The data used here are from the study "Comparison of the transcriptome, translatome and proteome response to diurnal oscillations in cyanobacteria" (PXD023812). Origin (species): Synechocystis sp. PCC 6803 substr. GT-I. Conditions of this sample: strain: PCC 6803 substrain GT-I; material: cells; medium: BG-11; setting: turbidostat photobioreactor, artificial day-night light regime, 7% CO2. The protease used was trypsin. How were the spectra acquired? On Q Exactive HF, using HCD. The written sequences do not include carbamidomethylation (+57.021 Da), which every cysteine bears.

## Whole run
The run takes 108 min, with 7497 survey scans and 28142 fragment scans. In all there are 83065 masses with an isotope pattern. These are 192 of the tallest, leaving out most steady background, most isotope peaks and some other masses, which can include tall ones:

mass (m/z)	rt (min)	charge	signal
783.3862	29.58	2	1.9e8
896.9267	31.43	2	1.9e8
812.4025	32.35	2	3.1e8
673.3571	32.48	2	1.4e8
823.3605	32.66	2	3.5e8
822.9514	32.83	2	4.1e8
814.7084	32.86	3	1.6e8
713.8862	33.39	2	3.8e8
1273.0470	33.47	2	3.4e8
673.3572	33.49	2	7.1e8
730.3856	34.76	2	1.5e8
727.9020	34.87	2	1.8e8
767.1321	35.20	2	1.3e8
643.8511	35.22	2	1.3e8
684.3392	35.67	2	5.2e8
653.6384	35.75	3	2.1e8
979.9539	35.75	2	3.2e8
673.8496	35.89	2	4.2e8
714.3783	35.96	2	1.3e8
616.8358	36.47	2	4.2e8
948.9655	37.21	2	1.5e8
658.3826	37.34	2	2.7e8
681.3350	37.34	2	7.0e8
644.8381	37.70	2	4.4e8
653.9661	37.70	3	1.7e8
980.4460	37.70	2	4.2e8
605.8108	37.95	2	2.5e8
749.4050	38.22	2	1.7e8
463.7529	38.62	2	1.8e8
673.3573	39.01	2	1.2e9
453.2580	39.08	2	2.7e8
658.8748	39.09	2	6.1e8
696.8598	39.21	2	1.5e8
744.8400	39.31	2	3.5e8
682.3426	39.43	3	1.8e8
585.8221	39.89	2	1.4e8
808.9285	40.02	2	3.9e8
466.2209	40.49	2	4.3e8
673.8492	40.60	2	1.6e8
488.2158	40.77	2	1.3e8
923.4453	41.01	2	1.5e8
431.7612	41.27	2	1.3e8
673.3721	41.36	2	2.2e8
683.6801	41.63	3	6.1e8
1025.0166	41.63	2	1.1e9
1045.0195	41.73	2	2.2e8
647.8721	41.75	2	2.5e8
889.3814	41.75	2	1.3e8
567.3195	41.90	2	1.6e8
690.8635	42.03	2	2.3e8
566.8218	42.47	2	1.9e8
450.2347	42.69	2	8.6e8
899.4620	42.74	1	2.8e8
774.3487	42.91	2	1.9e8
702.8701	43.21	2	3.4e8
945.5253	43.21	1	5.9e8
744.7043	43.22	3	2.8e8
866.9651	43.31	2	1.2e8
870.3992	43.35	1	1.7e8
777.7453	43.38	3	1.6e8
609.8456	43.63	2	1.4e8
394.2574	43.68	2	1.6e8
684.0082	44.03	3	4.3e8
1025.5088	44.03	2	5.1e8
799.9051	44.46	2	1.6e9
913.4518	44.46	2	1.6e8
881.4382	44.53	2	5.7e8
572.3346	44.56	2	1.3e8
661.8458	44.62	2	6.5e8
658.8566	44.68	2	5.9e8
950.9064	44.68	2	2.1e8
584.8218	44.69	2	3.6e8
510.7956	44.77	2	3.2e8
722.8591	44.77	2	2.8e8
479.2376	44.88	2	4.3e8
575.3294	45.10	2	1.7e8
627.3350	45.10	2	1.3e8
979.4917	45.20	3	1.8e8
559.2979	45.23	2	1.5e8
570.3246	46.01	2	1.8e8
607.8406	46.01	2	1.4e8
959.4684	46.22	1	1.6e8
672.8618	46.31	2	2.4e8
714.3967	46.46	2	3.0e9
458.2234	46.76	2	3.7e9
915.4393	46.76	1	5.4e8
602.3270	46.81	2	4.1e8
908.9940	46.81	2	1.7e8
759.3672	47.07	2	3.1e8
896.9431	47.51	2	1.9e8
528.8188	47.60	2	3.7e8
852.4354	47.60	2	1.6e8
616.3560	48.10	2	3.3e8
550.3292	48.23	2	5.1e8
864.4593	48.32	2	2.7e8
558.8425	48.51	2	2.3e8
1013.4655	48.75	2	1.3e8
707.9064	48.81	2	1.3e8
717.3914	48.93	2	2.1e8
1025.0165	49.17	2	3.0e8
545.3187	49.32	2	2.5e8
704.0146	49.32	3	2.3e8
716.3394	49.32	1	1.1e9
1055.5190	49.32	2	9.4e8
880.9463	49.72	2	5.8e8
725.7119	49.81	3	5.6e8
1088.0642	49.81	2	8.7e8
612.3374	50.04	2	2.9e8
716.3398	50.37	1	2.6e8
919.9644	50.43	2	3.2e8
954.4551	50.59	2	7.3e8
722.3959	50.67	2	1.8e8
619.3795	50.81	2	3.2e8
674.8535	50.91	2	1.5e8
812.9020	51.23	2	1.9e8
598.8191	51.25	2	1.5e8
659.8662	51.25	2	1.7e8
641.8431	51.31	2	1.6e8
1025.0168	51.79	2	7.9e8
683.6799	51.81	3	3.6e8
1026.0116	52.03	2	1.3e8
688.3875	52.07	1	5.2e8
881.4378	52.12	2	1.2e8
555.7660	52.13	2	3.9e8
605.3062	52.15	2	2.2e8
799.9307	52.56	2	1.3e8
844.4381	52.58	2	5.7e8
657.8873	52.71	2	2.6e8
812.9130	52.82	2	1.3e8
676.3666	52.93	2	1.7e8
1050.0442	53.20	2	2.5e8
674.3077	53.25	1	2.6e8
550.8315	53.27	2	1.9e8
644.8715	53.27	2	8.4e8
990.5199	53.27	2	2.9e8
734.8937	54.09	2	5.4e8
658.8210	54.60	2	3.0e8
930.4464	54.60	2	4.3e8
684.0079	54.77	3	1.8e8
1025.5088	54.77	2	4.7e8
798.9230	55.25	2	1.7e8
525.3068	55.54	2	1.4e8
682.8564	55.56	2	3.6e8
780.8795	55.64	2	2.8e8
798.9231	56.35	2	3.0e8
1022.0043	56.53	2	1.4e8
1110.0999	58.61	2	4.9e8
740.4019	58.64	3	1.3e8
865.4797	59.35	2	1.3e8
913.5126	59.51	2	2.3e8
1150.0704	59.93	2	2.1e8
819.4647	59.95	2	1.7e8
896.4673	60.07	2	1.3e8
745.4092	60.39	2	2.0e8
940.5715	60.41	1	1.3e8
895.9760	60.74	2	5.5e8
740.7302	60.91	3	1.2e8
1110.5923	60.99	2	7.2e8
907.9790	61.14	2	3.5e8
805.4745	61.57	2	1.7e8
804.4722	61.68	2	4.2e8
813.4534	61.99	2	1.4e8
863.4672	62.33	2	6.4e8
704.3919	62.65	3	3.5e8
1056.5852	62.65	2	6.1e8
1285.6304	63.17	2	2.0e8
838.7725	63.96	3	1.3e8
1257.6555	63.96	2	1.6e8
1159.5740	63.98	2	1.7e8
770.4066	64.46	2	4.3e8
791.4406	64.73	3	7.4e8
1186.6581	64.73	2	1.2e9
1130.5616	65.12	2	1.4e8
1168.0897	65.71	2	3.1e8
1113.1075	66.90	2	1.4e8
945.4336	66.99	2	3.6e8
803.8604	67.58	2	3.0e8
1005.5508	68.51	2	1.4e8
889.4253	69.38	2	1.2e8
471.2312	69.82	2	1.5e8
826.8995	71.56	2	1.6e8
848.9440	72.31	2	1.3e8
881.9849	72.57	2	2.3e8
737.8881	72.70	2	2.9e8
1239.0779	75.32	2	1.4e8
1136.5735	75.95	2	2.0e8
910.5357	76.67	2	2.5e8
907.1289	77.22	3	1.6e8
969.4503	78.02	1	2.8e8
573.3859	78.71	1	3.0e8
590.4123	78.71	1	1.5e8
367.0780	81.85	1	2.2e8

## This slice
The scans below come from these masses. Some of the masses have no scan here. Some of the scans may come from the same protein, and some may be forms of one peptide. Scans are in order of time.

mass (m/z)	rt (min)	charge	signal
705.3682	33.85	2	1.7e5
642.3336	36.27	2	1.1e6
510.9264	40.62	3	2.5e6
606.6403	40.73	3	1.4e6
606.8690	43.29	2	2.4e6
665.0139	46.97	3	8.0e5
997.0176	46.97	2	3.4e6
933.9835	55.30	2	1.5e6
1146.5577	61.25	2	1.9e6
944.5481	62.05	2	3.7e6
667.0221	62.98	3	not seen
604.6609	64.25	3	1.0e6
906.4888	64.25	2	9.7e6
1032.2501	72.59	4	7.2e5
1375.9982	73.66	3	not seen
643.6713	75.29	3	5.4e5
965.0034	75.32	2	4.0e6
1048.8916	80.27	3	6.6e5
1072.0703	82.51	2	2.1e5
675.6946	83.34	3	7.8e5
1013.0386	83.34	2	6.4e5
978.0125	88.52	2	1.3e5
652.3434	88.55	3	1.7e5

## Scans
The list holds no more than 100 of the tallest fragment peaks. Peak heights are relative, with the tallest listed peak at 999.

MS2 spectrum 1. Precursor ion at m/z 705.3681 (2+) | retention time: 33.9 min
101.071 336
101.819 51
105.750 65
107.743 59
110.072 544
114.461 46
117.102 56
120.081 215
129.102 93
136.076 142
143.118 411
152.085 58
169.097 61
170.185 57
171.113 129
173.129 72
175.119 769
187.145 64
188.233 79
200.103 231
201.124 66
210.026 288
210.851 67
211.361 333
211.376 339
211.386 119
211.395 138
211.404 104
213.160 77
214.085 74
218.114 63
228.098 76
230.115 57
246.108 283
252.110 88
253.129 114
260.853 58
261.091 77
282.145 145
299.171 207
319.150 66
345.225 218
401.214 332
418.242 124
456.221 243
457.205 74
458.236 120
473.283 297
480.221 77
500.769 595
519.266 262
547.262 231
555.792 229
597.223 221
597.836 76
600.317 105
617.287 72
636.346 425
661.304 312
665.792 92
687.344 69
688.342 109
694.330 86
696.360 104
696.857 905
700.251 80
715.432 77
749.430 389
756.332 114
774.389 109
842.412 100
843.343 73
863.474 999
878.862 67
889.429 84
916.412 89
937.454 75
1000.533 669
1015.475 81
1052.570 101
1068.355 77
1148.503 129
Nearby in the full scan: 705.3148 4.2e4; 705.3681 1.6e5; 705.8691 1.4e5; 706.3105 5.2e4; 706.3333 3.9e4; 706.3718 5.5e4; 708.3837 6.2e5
Peptide candidates:
#1 (-17.03)-QVAQHNLYQAVR, 0.99
From: bis(5'-nucleosyl)-tetraphosphatase (symmetrical) (slr1885, P73657)
Fragment matches: {"y1": 175.119, "y3": 345.225, "y4": 473.283, "y5": 636.346, "y6": 749.430, "y7": 863.474, "y8": 1000.533, "y8^2": 500.769, "y10^2": 600.317, "b3": 282.145, "b5": 547.262, "b6": 661.304, "b7": 774.389, "b8": 937.454, "a5": 519.266, "precursor-18^2": 696.360, "precursor-17^2": 696.857, "internal VA-28": 143.118, "internal VA": 171.113, "internal AQ": 200.103, "internal HN": 252.110, "internal VAQ": 299.171, "immonium Q": 101.071, "immonium H": 110.072, "immonium Y": 136.076}

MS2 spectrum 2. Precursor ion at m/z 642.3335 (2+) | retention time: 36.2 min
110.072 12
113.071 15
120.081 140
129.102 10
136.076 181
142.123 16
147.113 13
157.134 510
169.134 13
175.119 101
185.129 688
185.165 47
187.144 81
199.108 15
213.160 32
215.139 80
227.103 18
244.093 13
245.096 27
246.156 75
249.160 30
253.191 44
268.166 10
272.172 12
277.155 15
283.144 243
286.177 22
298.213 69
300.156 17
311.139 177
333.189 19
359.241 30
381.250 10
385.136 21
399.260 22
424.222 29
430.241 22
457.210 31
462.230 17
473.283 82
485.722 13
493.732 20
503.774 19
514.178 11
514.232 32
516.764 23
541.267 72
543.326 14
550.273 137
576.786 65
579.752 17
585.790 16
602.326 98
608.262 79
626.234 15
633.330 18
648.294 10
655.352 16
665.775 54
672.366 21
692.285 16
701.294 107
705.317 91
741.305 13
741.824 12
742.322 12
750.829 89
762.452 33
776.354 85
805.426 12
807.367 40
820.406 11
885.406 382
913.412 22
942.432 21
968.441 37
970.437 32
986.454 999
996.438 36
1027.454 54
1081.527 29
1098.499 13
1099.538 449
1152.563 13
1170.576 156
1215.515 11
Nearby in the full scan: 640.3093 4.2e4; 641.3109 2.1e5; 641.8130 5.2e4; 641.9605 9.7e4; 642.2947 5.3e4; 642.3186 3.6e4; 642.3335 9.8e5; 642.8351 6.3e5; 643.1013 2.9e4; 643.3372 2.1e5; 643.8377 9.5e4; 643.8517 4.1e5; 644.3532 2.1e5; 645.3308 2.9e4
Peptide candidates:
#1 LALTN(-17.03)GEENLAR, 0.70
#2 none of these, 0.30
From: Membrane-associated protein Vipp1 (vipp1, Q55707), if the peptide is right
Fragment matches: {"y1": 175.119, "y2": 246.156, "y3": 359.241, "y4": 473.283, "y5": 602.326, "y8": 885.406, "y9": 986.454, "y9^2": 493.732, "y10": 1099.538, "y10^2": 550.273, "y11": 1170.576, "y11^2": 585.790, "b2": 185.129, "b3": 298.213, "b4": 399.260, "y9-18": 968.441, "y10-18": 1081.527, "y10-18^2": 541.267, "y11-18": 1152.563, "y11-18^2": 576.786, "b4-18": 381.250, "a2": 157.134, "precursor-18^2": 633.330, "internal LT-28": 187.144, "internal LT": 215.139, "internal EN": 244.093, "internal ALT-18": 268.166, "internal ALT": 286.177, "internal TN(-17.03)GE": 385.136}

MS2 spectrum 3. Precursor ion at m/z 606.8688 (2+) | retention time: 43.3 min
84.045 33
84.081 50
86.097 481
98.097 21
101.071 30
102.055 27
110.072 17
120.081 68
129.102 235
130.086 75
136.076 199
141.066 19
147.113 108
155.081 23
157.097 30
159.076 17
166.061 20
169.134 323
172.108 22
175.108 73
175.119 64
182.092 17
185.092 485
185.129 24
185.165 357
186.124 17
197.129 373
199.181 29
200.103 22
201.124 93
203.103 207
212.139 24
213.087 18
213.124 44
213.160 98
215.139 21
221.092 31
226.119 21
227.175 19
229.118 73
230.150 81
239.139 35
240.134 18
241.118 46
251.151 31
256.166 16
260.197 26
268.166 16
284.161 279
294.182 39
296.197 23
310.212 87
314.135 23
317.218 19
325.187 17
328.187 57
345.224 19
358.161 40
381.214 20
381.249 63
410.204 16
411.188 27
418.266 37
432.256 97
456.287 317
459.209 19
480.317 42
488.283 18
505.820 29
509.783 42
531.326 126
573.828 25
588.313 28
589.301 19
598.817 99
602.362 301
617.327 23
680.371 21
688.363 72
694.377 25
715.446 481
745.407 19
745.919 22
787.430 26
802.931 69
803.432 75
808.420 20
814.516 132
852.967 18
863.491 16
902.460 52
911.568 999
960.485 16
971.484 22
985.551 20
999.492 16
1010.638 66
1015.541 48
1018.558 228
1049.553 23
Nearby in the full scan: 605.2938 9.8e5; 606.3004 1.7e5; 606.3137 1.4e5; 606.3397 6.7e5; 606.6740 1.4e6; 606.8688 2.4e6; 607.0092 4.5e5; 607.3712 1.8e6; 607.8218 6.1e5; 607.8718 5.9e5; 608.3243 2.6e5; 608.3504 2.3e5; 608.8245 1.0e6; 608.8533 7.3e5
Peptide candidates:
#1 TTVPVIAVSAVR, 0.99
From: Sll0572 protein (sll0572, P74734)
Fragment matches: {"y1": 175.119, "y3": 345.224, "y4": 432.256, "y5": 531.326, "y6": 602.362, "y7": 715.446, "y8": 814.516, "y9": 911.568, "y9^2": 456.287, "y10": 1010.638, "y10^2": 505.820, "b2": 203.103, "b2-18": 185.092, "b3-18": 284.161, "b4-18": 381.214, "a2": 175.108, "internal SA-18": 141.066, "internal SA": 159.076, "internal VP-28": 169.134, "internal IA": 185.129, "internal VP": 197.129, "internal TV": 201.124, "internal VPV": 296.197, "internal PVI": 310.212, "internal PVIA": 381.249, "internal PVIAV": 480.317, "immonium L/I": 86.097}
Likely also present: LVDLETKPQVFETGIK [z=3] - y1 147.113, b2 213.160, y2 260.197, y3 317.218, b3 328.187, y4 418.266, y6 694.377, y9 1018.558

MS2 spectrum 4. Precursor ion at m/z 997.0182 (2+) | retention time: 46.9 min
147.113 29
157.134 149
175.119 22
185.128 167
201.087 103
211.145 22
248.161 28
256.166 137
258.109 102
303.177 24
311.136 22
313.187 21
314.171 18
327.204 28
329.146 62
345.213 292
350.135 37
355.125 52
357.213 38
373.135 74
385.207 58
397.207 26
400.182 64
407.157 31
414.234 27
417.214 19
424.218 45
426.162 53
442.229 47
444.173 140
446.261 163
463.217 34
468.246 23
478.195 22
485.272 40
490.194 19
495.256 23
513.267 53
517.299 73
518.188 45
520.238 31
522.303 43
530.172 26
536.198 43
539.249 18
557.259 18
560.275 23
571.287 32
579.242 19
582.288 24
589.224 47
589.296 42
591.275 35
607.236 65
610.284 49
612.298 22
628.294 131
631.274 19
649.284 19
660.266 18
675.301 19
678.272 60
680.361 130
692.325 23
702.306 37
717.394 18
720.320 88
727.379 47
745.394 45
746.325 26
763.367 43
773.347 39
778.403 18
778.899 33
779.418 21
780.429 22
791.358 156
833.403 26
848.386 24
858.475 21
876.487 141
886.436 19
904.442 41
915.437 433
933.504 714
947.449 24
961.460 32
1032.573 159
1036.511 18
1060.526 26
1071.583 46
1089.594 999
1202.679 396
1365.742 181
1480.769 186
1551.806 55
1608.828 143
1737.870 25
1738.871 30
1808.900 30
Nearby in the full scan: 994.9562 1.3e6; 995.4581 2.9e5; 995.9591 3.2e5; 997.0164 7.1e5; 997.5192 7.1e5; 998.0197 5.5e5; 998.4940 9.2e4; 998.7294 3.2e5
Peptide candidates:
#1 AIAEGADYIGVGPVYATPTK, 0.99
From: Thiamine-phosphate synthase (thiE, P72965)
Fragment matches: {"y1": 147.113, "y2": 248.161, "y3": 345.213, "y4": 446.261, "y5": 517.299, "y6": 680.361, "y8": 876.487, "y9": 933.504, "y10": 1032.573, "y11": 1089.594, "y12": 1202.679, "y13": 1365.742, "y14": 1480.769, "y15": 1551.806, "y16": 1608.828, "y17": 1737.870, "y18": 1808.900, "b2": 185.128, "b3": 256.166, "b4": 385.207, "b5": 442.229, "b6": 513.267, "b7": 628.294, "b8": 791.358, "b9": 904.442, "b10": 961.460, "b11": 1060.526, "y3-18": 327.204, "y8-18": 858.475, "y11-18": 1071.583, "b5-18": 424.218, "b6-18": 495.256, "b7-18": 610.284, "b8-18": 773.347, "b9-18": 886.436, "a2": 157.134, "a4": 357.213, "a5": 414.234, "a6": 485.272, "a8": 763.367, "internal AE": 201.087, "internal AEG": 258.109, "internal IAE": 314.171, "internal AEGA": 329.146, "internal ADY": 350.135, "internal EGAD": 373.135, "internal GADY": 407.157, "internal GPVY": 417.214, "internal ADYI": 463.217, "y17 isotope": 1738.871}

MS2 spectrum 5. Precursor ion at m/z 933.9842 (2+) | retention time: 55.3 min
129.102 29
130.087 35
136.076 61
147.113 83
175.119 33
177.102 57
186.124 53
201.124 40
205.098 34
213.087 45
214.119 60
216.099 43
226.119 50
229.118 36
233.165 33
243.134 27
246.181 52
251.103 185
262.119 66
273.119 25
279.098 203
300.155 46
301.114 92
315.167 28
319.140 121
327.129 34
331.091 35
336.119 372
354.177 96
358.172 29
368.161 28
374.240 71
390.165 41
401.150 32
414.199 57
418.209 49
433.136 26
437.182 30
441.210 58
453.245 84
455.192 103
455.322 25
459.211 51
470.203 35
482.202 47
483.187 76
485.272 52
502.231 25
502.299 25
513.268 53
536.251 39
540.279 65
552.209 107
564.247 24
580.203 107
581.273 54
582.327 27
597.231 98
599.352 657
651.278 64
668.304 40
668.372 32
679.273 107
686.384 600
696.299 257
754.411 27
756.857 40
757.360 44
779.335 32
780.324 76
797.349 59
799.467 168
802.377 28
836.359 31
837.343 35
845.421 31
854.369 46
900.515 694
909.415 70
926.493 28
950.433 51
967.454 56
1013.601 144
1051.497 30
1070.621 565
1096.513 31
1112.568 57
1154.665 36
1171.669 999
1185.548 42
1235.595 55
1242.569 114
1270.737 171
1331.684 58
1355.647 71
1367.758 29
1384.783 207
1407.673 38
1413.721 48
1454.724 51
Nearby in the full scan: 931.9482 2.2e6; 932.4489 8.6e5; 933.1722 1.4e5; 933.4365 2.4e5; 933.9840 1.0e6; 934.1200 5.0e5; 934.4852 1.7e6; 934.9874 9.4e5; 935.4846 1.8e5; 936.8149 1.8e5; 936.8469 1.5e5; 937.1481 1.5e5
Peptide candidates:
#1 DYGFNVTGITISPQQVK, 0.99
From: 2-methyl-6-phytyl-1,4-hydroquinone methyltransferase (sll0418, P74388)
Fragment matches: {"y1": 147.113, "y2": 246.181, "y3": 374.240, "y4": 502.299, "y5": 599.352, "y6": 686.384, "y7": 799.467, "y8": 900.515, "y9": 1013.601, "y10": 1070.621, "y11": 1171.669, "y12": 1270.737, "y13": 1384.783, "b2": 279.098, "b3": 336.119, "b4": 483.187, "b5": 597.231, "b6": 696.299, "b7": 797.349, "b8": 854.369, "b9": 967.454, "y1-18": 129.102, "y1-17": 130.087, "y4-17": 485.272, "y5-17": 582.327, "y6-18": 668.372, "y13-17": 1367.758, "b5-17": 580.203, "b6-17": 679.273, "b7-18": 779.335, "b7-17": 780.324, "b8-18": 836.359, "b8-17": 837.343, "b9-17": 950.433, "a2": 251.103, "a4": 455.192, "a6": 668.304, "internal GF-28": 177.102, "internal NV-28": 186.124, "internal VT": 201.124, "internal GF": 205.098, "internal NV": 214.119, "internal PQ": 226.119, "internal FN": 262.119, "internal NVT": 315.167, "internal GFN": 319.140, "internal PQQ": 354.177, "internal YGF": 368.161, "internal GFNV": 418.209, "internal SPQQ": 441.210, "internal PQQV": 453.245, "internal YGFN": 482.202, "immonium Y": 136.076}

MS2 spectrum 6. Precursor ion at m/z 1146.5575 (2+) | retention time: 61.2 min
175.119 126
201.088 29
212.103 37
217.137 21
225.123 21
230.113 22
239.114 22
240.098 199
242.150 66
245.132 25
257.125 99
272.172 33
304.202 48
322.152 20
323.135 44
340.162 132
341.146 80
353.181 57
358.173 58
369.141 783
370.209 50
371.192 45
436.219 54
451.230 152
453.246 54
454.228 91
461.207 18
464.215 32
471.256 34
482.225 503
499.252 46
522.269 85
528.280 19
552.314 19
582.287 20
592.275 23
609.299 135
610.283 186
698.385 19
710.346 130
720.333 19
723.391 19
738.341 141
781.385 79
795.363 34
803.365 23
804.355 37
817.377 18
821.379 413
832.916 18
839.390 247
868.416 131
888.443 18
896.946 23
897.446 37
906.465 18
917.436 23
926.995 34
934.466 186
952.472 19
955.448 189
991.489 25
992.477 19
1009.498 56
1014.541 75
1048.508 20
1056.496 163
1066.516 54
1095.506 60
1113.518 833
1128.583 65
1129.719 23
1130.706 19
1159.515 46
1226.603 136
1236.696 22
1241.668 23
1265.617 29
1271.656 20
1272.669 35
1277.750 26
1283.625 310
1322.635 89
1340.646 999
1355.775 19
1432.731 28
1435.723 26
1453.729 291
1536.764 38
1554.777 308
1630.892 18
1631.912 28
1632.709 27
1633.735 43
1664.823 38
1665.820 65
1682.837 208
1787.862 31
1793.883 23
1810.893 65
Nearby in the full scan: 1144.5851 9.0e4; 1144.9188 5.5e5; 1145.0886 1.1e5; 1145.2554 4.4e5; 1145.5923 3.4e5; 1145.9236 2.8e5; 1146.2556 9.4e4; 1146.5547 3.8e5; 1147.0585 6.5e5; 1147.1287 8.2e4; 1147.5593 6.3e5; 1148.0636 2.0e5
Peptide candidates: no peptide assigned

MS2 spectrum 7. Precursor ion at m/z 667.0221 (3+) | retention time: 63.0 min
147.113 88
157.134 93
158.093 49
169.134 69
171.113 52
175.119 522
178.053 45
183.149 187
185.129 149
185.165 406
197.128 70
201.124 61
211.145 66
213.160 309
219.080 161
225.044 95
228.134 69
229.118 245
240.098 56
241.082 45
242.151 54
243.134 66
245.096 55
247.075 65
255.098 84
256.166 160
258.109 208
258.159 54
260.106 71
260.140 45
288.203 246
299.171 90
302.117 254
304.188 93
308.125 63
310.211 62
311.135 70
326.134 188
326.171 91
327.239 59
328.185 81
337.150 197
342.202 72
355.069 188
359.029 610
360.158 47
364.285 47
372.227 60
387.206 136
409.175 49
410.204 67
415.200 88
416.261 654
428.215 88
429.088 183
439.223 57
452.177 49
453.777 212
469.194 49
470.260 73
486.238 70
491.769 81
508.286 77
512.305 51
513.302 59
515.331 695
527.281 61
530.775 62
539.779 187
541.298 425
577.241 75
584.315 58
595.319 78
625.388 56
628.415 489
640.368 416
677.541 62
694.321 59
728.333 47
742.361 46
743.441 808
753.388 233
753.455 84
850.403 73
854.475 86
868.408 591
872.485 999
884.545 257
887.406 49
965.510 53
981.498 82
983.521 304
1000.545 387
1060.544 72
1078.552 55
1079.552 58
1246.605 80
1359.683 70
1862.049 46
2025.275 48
Peptide candidates:
#1 VLEQAVIDMQEDLVQLR, 0.99
From: Membrane-associated protein Vipp1 (vipp1, Q55707)
Fragment matches: {"y1": 175.119, "y2": 288.203, "y3": 416.261, "y4": 515.331, "y5": 628.415, "y6": 743.441, "y6^2": 372.227, "y7": 872.485, "y8": 1000.545, "y10": 1246.605, "y11": 1359.683, "b2": 213.160, "b3": 342.202, "b4": 470.260, "b5": 541.298, "b6": 640.368, "b7": 753.455, "y1-17": 158.093, "y7-18": 854.475, "y8-17": 983.521, "y8-18^2": 491.769, "a2": 185.165, "a5": 513.302, "internal AV": 171.113, "internal ID-28": 201.124, "internal DM-28": 219.080, "internal VQ": 228.134, "internal ID": 229.118, "internal EQ-18": 240.098, "internal QL": 242.151, "internal LE": 243.134, "internal DM": 247.075, "internal EQ": 258.109, "internal MQ": 260.106, "internal QAV": 299.171, "internal VID": 328.185, "internal IDM": 360.158, "internal EQAV": 428.215}

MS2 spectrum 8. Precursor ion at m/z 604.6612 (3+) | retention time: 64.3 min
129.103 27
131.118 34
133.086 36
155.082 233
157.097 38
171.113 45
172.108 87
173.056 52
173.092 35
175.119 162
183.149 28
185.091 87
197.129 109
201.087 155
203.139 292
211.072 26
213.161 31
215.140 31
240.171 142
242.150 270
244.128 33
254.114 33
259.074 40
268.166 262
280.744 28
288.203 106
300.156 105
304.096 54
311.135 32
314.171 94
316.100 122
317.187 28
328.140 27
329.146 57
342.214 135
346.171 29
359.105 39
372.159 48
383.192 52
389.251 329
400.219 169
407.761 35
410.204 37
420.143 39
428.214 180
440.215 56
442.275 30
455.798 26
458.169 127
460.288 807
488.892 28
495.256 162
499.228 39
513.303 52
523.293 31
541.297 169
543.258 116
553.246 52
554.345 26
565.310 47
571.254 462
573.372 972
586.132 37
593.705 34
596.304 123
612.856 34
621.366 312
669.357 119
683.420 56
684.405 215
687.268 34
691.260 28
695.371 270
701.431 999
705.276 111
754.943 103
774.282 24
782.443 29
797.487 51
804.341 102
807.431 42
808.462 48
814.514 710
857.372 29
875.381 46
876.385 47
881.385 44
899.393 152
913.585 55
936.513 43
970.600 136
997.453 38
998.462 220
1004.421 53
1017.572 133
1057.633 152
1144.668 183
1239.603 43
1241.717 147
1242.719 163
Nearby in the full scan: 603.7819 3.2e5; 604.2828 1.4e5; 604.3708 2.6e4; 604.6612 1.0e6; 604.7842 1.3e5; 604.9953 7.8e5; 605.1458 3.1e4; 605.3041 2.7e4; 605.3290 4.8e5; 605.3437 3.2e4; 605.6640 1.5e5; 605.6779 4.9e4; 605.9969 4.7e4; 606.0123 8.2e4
Peptide candidates:
#1 N(+0.98)GMPGIPSSGVLQIATIR, 0.98
From: Probable transcriptional regulator ycf27 (slr0947, P74314)
Fragment matches: {"y1": 175.119, "y2": 288.203, "y3": 389.251, "y4": 460.288, "y5": 573.372, "y6": 701.431, "y7": 814.514, "y7^2": 407.761, "y8": 913.585, "y9": 970.600, "y10": 1057.633, "y11": 1144.668, "y12": 1241.717, "y12^2": 621.366, "y15^2": 754.943, "b2": 173.056, "b3": 304.096, "b5": 458.169, "b6": 571.254, "b10": 899.393, "b11": 998.462, "b13": 1239.603, "y4-18": 442.275, "y6-18": 683.420, "y6-17": 684.405, "y6-18^2": 342.214, "y7-17": 797.487, "y12-17^2": 612.856, "b6-18": 553.246, "b10-18": 881.385, "a6": 543.258, "internal GV-28": 129.103, "internal PG": 155.082, "internal GV": 157.097, "internal GI": 171.113, "internal AT": 173.092, "internal PS": 185.091, "internal TI-18": 197.129, "internal VL": 213.161, "internal TI": 215.140, "internal LQ": 242.150, "internal SGV": 244.128, "internal PGI": 268.166, "internal PSSG": 329.146, "internal PSSGV": 428.214, "internal PSSGVL": 541.297, "y12 isotope": 1242.719}

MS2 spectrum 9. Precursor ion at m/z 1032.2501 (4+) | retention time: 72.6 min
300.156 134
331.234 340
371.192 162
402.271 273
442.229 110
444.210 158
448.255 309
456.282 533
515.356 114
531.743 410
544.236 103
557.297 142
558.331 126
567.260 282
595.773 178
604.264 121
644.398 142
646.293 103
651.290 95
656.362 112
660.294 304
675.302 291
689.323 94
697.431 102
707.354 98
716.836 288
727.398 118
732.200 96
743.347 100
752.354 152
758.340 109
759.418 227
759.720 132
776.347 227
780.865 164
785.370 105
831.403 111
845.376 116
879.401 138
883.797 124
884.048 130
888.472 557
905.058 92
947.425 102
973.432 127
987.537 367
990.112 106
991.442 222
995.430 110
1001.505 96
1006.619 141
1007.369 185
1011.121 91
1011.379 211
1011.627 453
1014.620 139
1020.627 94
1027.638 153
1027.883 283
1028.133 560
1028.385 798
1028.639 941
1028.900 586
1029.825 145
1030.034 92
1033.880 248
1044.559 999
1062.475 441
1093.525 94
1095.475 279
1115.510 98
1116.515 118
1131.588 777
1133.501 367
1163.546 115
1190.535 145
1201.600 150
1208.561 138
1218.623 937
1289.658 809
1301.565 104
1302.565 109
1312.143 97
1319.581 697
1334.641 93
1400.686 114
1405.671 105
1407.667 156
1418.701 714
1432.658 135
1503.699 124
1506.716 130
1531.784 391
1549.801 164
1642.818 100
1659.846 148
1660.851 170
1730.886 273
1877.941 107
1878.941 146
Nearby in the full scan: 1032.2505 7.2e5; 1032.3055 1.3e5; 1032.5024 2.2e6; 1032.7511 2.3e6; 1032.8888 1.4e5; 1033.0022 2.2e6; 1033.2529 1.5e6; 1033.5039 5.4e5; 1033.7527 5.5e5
Peptide candidates:
#1 VLDM(+15.99)EATSQAAGELAGFGIENQFAQLEASSGVEDELAALK, 0.99
From: Membrane-associated protein Vipp1 (vipp1, Q55707)
Fragment matches: {"y3": 331.234, "y4": 402.271, "y5": 515.356, "y6": 644.398, "y7": 759.418, "y8": 888.472, "y9": 987.537, "y10": 1044.559, "y11": 1131.588, "y12": 1218.623, "y13": 1289.658, "y14": 1418.701, "y15": 1531.784, "y16": 1659.846, "y17": 1730.886, "y18": 1877.941, "y25^2": 1312.143, "b5": 604.264, "b6": 675.302, "b7": 776.347, "b9": 991.442, "b10": 1062.475, "b12": 1190.535, "b13": 1319.581, "b14": 1432.658, "b15": 1503.699, "y11-18^2": 557.297, "y12-17": 1201.600, "y14-18": 1400.686, "y16-17": 1642.818, "b7-18": 758.340, "b8-18": 845.376, "b9-18": 973.432, "b11-18": 1115.510, "b13-18": 1301.565, "b13-17": 1302.565, "internal GEL": 300.156, "internal QLE": 371.192, "internal AQLE": 442.229, "b11-18 isotope": 1116.515, "y16 isotope": 1660.851, "y18 isotope": 1878.941}

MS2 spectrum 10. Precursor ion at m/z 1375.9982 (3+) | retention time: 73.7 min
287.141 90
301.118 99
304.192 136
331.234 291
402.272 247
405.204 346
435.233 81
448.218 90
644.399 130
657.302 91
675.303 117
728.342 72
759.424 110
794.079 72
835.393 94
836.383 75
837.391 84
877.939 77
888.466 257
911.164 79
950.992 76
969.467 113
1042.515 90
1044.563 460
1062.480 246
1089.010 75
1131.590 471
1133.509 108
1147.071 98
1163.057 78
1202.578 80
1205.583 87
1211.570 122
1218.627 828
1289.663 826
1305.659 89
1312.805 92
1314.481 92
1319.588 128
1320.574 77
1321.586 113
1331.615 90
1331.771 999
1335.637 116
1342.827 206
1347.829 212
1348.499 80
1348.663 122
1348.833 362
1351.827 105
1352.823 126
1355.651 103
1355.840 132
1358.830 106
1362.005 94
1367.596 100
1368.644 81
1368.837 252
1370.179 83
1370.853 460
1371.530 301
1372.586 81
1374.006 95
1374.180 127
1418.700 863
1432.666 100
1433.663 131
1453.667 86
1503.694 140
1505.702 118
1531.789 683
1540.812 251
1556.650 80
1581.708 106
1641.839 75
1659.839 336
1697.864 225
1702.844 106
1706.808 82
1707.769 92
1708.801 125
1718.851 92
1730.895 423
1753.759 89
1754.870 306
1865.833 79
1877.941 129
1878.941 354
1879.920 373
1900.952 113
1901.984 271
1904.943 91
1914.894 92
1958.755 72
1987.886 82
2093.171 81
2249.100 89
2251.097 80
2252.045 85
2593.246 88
Same neutral mass as scan 9, at another charge. The peaks in common include scan 9's y11, y12, y13, y14, y15, y16, y17 and y18.
Peptide candidates:
#1 VLDM(+15.99)EATSQAAGELAGFGIENQFAQLEASSGVEDELAALK, 0.99
From: Membrane-associated protein Vipp1 (vipp1, Q55707)
Fragment matches: {"y3": 331.234, "y4": 402.272, "y6": 644.399, "y7": 759.424, "y8": 888.466, "y10": 1044.563, "y11": 1131.590, "y12": 1218.627, "y13": 1289.663, "y14": 1418.700, "y15": 1531.789, "y16": 1659.839, "y17": 1730.895, "y18": 1877.941, "y21": 2249.100, "b6": 675.303, "b10": 1062.480, "b11": 1133.509, "b13": 1319.588, "b14": 1432.666, "b15": 1503.694, "b17": 1707.769, "y16-18": 1641.839, "b6-18": 657.302, "b14 isotope": 1433.663}

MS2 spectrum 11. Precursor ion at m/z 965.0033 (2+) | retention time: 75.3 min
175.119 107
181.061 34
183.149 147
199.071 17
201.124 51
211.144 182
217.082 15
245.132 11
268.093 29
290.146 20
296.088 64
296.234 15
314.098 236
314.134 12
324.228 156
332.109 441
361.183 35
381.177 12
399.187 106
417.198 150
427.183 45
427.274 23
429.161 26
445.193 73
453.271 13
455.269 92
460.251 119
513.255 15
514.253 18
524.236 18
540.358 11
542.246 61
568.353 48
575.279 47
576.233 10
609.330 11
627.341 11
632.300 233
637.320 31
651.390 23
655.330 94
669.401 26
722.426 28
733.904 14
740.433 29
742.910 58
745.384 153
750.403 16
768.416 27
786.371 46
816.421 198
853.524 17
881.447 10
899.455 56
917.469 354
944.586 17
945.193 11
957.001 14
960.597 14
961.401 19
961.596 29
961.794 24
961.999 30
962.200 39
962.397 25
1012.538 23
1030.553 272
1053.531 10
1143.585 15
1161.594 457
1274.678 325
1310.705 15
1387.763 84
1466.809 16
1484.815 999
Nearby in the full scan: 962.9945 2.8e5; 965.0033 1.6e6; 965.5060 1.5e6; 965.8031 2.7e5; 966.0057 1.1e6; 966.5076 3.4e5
Peptide candidates:
#1 ESDIPIIMLTALGDVADR, 0.99
From: Probable transcriptional regulator ycf27 (slr0947, P74314)
Fragment matches: {"y1": 175.119, "y2": 290.146, "y3": 361.183, "y4": 460.251, "y5": 575.279, "y6": 632.300, "y7": 745.384, "y8": 816.421, "y9": 917.469, "y10": 1030.553, "y11": 1161.594, "y12": 1274.678, "y13": 1387.763, "y14": 1484.815, "y14^2": 742.910, "b2": 217.082, "b3": 332.109, "b4": 445.193, "b5": 542.246, "b6": 655.330, "b7": 768.416, "b8": 899.455, "b9": 1012.538, "y11-18": 1143.585, "y14-18": 1466.809, "y14-18^2": 733.904, "b2-18": 199.071, "b3-18": 314.098, "b4-18": 427.183, "b5-18": 524.236, "b6-18": 637.320, "b7-18": 750.403, "b8-18": 881.447, "a4": 417.198, "a5": 514.253, "internal IP-28": 183.149, "internal IP": 211.144, "internal IM": 245.132, "internal IPI": 324.228, "internal PIIM": 455.269, "internal PIIML": 568.353, "internal PIIMLT": 669.401}

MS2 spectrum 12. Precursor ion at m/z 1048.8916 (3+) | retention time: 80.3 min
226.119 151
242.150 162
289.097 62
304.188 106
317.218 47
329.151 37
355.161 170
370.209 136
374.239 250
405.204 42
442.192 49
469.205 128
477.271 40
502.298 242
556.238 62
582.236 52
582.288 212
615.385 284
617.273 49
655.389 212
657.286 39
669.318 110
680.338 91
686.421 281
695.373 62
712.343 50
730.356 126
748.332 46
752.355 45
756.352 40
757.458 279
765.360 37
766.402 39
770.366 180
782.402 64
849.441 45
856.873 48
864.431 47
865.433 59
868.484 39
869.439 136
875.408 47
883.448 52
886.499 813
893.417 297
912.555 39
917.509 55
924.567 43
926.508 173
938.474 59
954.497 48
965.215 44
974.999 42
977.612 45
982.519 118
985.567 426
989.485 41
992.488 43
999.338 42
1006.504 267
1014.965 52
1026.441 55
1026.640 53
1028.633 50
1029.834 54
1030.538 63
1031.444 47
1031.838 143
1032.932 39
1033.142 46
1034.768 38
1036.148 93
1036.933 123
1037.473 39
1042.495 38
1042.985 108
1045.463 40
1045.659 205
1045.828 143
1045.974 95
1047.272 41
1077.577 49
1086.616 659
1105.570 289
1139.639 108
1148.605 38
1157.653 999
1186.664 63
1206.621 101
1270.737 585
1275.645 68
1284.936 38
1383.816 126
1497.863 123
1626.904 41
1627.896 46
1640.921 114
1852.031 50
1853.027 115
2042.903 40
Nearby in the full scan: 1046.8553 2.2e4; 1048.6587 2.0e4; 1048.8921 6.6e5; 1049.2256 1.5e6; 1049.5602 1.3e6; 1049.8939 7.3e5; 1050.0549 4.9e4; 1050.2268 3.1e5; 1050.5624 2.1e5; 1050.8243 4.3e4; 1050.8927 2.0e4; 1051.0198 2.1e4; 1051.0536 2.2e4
Peptide candidates:
#1 LQQCSLYLVTSPQENLLATVEAALQGGLK, 0.99
From: Thiamine-phosphate synthase (thiE, P72965)
Fragment matches: {"y3": 317.218, "y4": 374.239, "y5": 502.298, "y6": 615.385, "y7": 686.421, "y8": 757.458, "y9": 886.499, "y10": 985.567, "y11": 1086.616, "y12": 1157.653, "y13": 1270.737, "y14": 1383.816, "y15": 1497.863, "y16": 1626.904, "y18": 1852.031, "y18^2": 926.508, "b2": 242.150, "b3": 370.209, "b5": 617.273, "b6": 730.356, "b7": 893.417, "b8": 1006.504, "b9": 1105.570, "b10": 1206.621, "y9-18": 868.484, "y12-18": 1139.639, "y18-18^2": 917.509, "b6-18": 712.343, "b7-18": 875.408, "b8-17": 989.485, "b11-18": 1275.645, "a9": 1077.577, "internal PQ": 226.119, "internal QC": 289.097, "internal PQE": 355.161, "internal SPQE": 442.192, "internal PQEN": 469.205, "internal SLYL": 477.271, "internal PQENL": 582.288, "internal PQENLL": 695.373, "y16 isotope": 1627.896}

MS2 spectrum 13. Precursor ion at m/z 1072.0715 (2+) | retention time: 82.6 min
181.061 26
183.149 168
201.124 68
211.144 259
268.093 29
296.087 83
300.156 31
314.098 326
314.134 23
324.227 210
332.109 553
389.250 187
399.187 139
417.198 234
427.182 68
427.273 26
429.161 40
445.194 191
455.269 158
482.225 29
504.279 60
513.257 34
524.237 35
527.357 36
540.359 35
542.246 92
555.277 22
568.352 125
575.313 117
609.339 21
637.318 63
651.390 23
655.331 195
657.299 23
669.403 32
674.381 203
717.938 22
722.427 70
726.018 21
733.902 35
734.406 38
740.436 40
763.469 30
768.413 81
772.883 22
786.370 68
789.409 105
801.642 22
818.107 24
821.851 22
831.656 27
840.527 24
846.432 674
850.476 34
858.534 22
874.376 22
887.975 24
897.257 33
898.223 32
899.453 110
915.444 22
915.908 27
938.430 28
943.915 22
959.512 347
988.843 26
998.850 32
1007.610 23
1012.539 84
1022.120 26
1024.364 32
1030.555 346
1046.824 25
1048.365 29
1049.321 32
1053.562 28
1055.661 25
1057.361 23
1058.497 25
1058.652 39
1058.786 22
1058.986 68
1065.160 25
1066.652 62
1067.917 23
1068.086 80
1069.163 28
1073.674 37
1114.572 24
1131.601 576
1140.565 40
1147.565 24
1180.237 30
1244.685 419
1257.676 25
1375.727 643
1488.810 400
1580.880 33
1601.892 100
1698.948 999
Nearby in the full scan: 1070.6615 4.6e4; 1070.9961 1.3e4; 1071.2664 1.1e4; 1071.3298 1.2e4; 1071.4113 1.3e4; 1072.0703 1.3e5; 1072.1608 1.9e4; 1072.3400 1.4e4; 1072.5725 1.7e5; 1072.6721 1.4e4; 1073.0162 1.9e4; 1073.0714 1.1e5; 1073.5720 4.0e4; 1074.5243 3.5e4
Against scan 11, the neutral mass is about 214.14 Da heavier. Shared peaks include scan 11's b3, b4, b5, b6, b7, b8 and b9. Shifted by that mass: scan 11's y1 to 389.250 (y3 here), y2 to 504.279 (y4 here), y3 to 575.313 (y5 here), y4 to 674.381 (y6 here), y5 to 789.409 (y7 here).
Peptide candidates:
#1 ESDIPIIMLTALGDVADRIT, 0.99
From: Probable transcriptional regulator ycf27 (slr0947, P74314)
Fragment matches: {"y3": 389.250, "y4": 504.279, "y5": 575.313, "y6": 674.381, "y7": 789.409, "y8": 846.432, "y9": 959.512, "y10": 1030.555, "y11": 1131.601, "y12": 1244.685, "y13": 1375.727, "y14": 1488.810, "y15": 1601.892, "y16": 1698.948, "b3": 332.109, "b4": 445.194, "b5": 542.246, "b6": 655.331, "b7": 768.413, "b8": 899.453, "b9": 1012.539, "y11-17": 1114.572, "b3-18": 314.098, "b4-18": 427.182, "b5-18": 524.237, "b6-18": 637.318, "a4": 417.198, "internal IP-28": 183.149, "internal IP": 211.144, "internal IPI": 324.227, "internal PIIM": 455.269, "internal PIIML": 568.352, "internal PIIMLT": 669.403}

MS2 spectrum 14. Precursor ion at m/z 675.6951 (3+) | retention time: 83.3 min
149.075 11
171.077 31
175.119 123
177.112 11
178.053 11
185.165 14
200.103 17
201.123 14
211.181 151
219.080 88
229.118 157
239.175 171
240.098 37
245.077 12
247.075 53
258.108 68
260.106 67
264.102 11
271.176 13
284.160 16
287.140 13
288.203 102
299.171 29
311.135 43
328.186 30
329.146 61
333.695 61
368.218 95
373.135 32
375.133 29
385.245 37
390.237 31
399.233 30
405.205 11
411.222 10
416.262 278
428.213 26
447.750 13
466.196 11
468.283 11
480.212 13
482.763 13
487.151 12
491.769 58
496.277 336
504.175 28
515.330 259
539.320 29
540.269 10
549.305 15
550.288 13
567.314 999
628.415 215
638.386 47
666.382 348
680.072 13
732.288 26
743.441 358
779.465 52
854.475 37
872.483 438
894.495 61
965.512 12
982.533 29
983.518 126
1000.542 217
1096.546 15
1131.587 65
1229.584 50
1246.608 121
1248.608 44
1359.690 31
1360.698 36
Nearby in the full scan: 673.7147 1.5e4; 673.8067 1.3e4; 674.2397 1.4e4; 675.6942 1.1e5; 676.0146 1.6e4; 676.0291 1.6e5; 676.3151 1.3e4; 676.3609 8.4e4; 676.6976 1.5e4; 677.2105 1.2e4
Against scan 7, the neutral mass is about 26.02 Da heavier. Shared peaks include scan 7's y3, y4, y5, y6, y7, y8, y10 and y11. Moved by the same mass: that scan's b2 to 239.175, b3 to 368.218, b4 to 496.277, b5 to 567.314, b6 to 666.382.
Peptide candidates:
#1 (+26.02)-VLEQAVIDMQEDLVQLR, 0.80
#2 none of these, 0.20
From: Membrane-associated protein Vipp1 (vipp1, Q55707), if the peptide is right
Fragment matches: {"y1": 175.119, "y2": 288.203, "y3": 416.262, "y4": 515.330, "y5": 628.415, "y6": 743.441, "y7": 872.483, "y8": 1000.542, "y9": 1131.587, "y10": 1246.608, "y11": 1359.690, "b2": 239.175, "b3": 368.218, "b4": 496.277, "b5": 567.314, "b6": 666.382, "b7": 779.465, "b8": 894.495, "y2-17": 271.176, "y3-17": 399.233, "y7-18": 854.475, "y8-18": 982.533, "y8-17": 983.518, "y8-18^2": 491.769, "y10-17": 1229.584, "b5-18": 549.305, "b5-17": 550.288, "a2": 211.181, "a4": 468.283, "a5": 539.320, "a6": 638.386, "internal QA": 200.103, "internal ID-28": 201.123, "internal DM-28": 219.080, "internal ID": 229.118, "internal EQ-18": 240.098, "internal ED": 245.077, "internal DM": 247.075, "internal EQ": 258.108, "internal MQ": 260.106, "internal QAV": 299.171, "internal EQA-18": 311.135, "internal VID": 328.186, "internal EQA": 329.146, "internal QED": 373.135, "internal DMQ": 375.133, "internal EQAV": 428.213, "internal DMQE": 504.175, "y11 isotope": 1360.698}

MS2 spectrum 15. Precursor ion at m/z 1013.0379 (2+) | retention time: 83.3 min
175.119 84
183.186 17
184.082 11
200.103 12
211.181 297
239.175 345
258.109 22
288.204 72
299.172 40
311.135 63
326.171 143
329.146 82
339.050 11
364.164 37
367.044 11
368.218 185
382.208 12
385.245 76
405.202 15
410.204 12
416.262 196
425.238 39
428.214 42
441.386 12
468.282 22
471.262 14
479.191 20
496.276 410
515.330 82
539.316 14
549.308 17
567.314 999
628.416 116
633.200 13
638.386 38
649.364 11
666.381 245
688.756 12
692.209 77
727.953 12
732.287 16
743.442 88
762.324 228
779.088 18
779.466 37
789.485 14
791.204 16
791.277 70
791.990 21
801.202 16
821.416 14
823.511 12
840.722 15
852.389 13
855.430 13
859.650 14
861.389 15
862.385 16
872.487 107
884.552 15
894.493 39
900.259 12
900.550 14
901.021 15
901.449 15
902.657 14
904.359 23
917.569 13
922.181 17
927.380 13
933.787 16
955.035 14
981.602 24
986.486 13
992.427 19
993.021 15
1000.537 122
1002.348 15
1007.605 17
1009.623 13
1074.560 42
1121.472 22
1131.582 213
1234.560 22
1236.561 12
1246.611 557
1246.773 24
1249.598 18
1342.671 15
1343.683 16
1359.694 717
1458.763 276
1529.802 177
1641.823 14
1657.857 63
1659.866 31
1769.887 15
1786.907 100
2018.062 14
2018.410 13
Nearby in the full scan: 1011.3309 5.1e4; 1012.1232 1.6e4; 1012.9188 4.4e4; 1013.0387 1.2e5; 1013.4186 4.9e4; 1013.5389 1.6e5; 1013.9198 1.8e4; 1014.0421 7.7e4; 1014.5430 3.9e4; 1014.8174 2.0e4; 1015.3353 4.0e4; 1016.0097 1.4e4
Relative to scan 7, the neutral mass is about 26.02 Da heavier. The peaks in common include scan 7's y3, y4, y5, y6, y7, y8, y10 and y11. Moved by the same mass: that scan's b2 to 239.175, b3 to 368.218, b4 to 496.276, b5 to 567.314, b6 to 666.381.
Peptide candidates:
#1 (+26.02)-VLEQAVIDMQEDLVQLR, 0.90
From: Membrane-associated protein Vipp1 (vipp1, Q55707)
Fragment matches: {"y1": 175.119, "y2": 288.204, "y3": 416.262, "y4": 515.330, "y5": 628.416, "y6": 743.442, "y7": 872.487, "y8": 1000.537, "y9": 1131.582, "y10": 1246.611, "y11": 1359.694, "y12": 1458.763, "y13": 1529.802, "y14": 1657.857, "y15": 1786.907, "b2": 239.175, "b3": 368.218, "b4": 496.276, "b5": 567.314, "b6": 666.381, "b7": 779.466, "b8": 894.493, "y11-17": 1342.671, "y15-17": 1769.887, "b5-18": 549.308, "a2": 211.181, "a4": 468.282, "a5": 539.316, "a6": 638.386, "internal QA": 200.103, "internal EQ": 258.109, "internal QAV": 299.172, "internal EQA-18": 311.135, "internal EQA": 329.146, "internal EQAV": 428.214, "y11-17 isotope": 1343.683}

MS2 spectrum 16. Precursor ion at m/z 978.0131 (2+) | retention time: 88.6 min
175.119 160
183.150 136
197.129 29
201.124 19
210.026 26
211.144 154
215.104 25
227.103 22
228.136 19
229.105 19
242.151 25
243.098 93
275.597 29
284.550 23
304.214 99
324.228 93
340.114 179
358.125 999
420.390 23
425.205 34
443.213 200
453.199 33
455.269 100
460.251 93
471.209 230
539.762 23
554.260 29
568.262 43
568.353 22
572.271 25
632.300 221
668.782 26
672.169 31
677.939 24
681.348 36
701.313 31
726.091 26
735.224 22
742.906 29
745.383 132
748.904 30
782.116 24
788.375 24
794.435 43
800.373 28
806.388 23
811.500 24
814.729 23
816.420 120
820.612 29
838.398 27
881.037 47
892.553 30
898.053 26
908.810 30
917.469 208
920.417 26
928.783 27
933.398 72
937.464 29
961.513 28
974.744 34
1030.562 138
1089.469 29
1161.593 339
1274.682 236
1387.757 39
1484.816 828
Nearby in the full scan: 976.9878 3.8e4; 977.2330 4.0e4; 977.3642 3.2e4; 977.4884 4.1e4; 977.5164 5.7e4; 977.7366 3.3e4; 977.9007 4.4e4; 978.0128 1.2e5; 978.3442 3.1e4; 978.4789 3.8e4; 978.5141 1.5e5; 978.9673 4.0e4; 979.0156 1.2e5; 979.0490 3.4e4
Compared with scan 11, this peptide measures about 26.02 Da heavier. The peaks in common include that scan's y8, y9, y10, y11, y12, y13, y14 and y14^2. Shifted by that mass: scan 11's b2 to 243.098, b3 to 358.125, b4 to 471.209, b5 to 568.262, b6 to 681.348.
Peptide candidates:
#1 (+26.02)-ESDIPIIMLTALGDVADR, 0.90
From: Probable transcriptional regulator ycf27 (slr0947, P74314)
Fragment matches: {"y1": 175.119, "y4": 460.251, "y6": 632.300, "y7": 745.383, "y8": 816.420, "y9": 917.469, "y10": 1030.562, "y11": 1161.593, "y12": 1274.682, "y13": 1387.757, "y14": 1484.816, "y14^2": 742.906, "b2": 243.098, "b3": 358.125, "b4": 471.209, "b5": 568.262, "b6": 681.348, "b7": 794.435, "b3-18": 340.114, "b4-18": 453.199, "a2": 215.104, "a4": 443.213, "internal IP-28": 183.150, "internal IP": 211.144, "internal ALG": 242.151, "internal IPI": 324.228, "internal PIIM": 455.269, "internal PIIML": 568.353}

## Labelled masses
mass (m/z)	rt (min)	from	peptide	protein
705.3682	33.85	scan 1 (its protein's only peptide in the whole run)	(-17.03)-QVAQHNLYQAVR	bis(5'-nucleosyl)-tetraphosphatase (symmetrical) (P73657) (rests on one peptide)
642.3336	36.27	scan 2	LALTN(-17.03)GEENLAR (uncertain)	vipp1, if the peptide is right
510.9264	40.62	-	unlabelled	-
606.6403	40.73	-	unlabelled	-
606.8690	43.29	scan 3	TTVPVIAVSAVR	Sll0572 protein (P74734)
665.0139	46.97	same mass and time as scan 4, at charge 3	AIAEGADYIGVGPVYATPTK	thiE
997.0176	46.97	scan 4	AIAEGADYIGVGPVYATPTK	thiE
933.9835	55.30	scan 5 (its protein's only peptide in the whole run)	DYGFNVTGITISPQQVK	sll0418 (rests on one peptide)
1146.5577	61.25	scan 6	unlabelled	-
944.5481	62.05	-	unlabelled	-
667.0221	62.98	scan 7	VLEQAVIDMQEDLVQLR	vipp1
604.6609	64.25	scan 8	N(+0.98)GMPGIPSSGVLQIATIR	Probable transcriptional regulator ycf27 (P74314)
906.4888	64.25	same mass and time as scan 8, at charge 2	N(+0.98)GMPGIPSSGVLQIATIR	Probable transcriptional regulator ycf27 (P74314)
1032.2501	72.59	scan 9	VLDM(+15.99)EATSQAAGELAGFGIENQFAQLEASSGVEDELAALK	vipp1
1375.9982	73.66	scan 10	VLDM(+15.99)EATSQAAGELAGFGIENQFAQLEASSGVEDELAALK	vipp1
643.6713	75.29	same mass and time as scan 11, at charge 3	ESDIPIIMLTALGDVADR	Probable transcriptional regulator ycf27 (P74314)
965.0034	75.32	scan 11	ESDIPIIMLTALGDVADR	Probable transcriptional regulator ycf27 (P74314)
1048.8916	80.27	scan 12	LQQCSLYLVTSPQENLLATVEAALQGGLK	thiE
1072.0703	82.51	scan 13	ESDIPIIMLTALGDVADRIT	Probable transcriptional regulator ycf27 (P74314)
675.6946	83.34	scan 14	(+26.02)-VLEQAVIDMQEDLVQLR (uncertain)	vipp1, if the peptide is right
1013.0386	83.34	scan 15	(+26.02)-VLEQAVIDMQEDLVQLR	vipp1
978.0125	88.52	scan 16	(+26.02)-ESDIPIIMLTALGDVADR	Probable transcriptional regulator ycf27 (P74314)
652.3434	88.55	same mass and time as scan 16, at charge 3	(+26.02)-ESDIPIIMLTALGDVADR	Probable transcriptional regulator ycf27 (P74314)

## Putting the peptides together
- Scans 4 and 12: 2 peptides of Thiamine-phosphate synthase (thiE, P72965). These scans cover residues 140-168 and 252-271 of its 343 residues.
- Scans 7, 9, 10 and 15: 2 peptides of Membrane-associated protein Vipp1 (vipp1, Q55707). These scans cover residues 28-44 and 175-214 of its 267 residues. Scans 2 and 14 may belong here too.
- Scans 8, 11, 13 and 16: 3 peptides of Probable transcriptional regulator ycf27 (slr0947, P74314). These scans cover residues 65-84 and 117-134 of its 234 residues.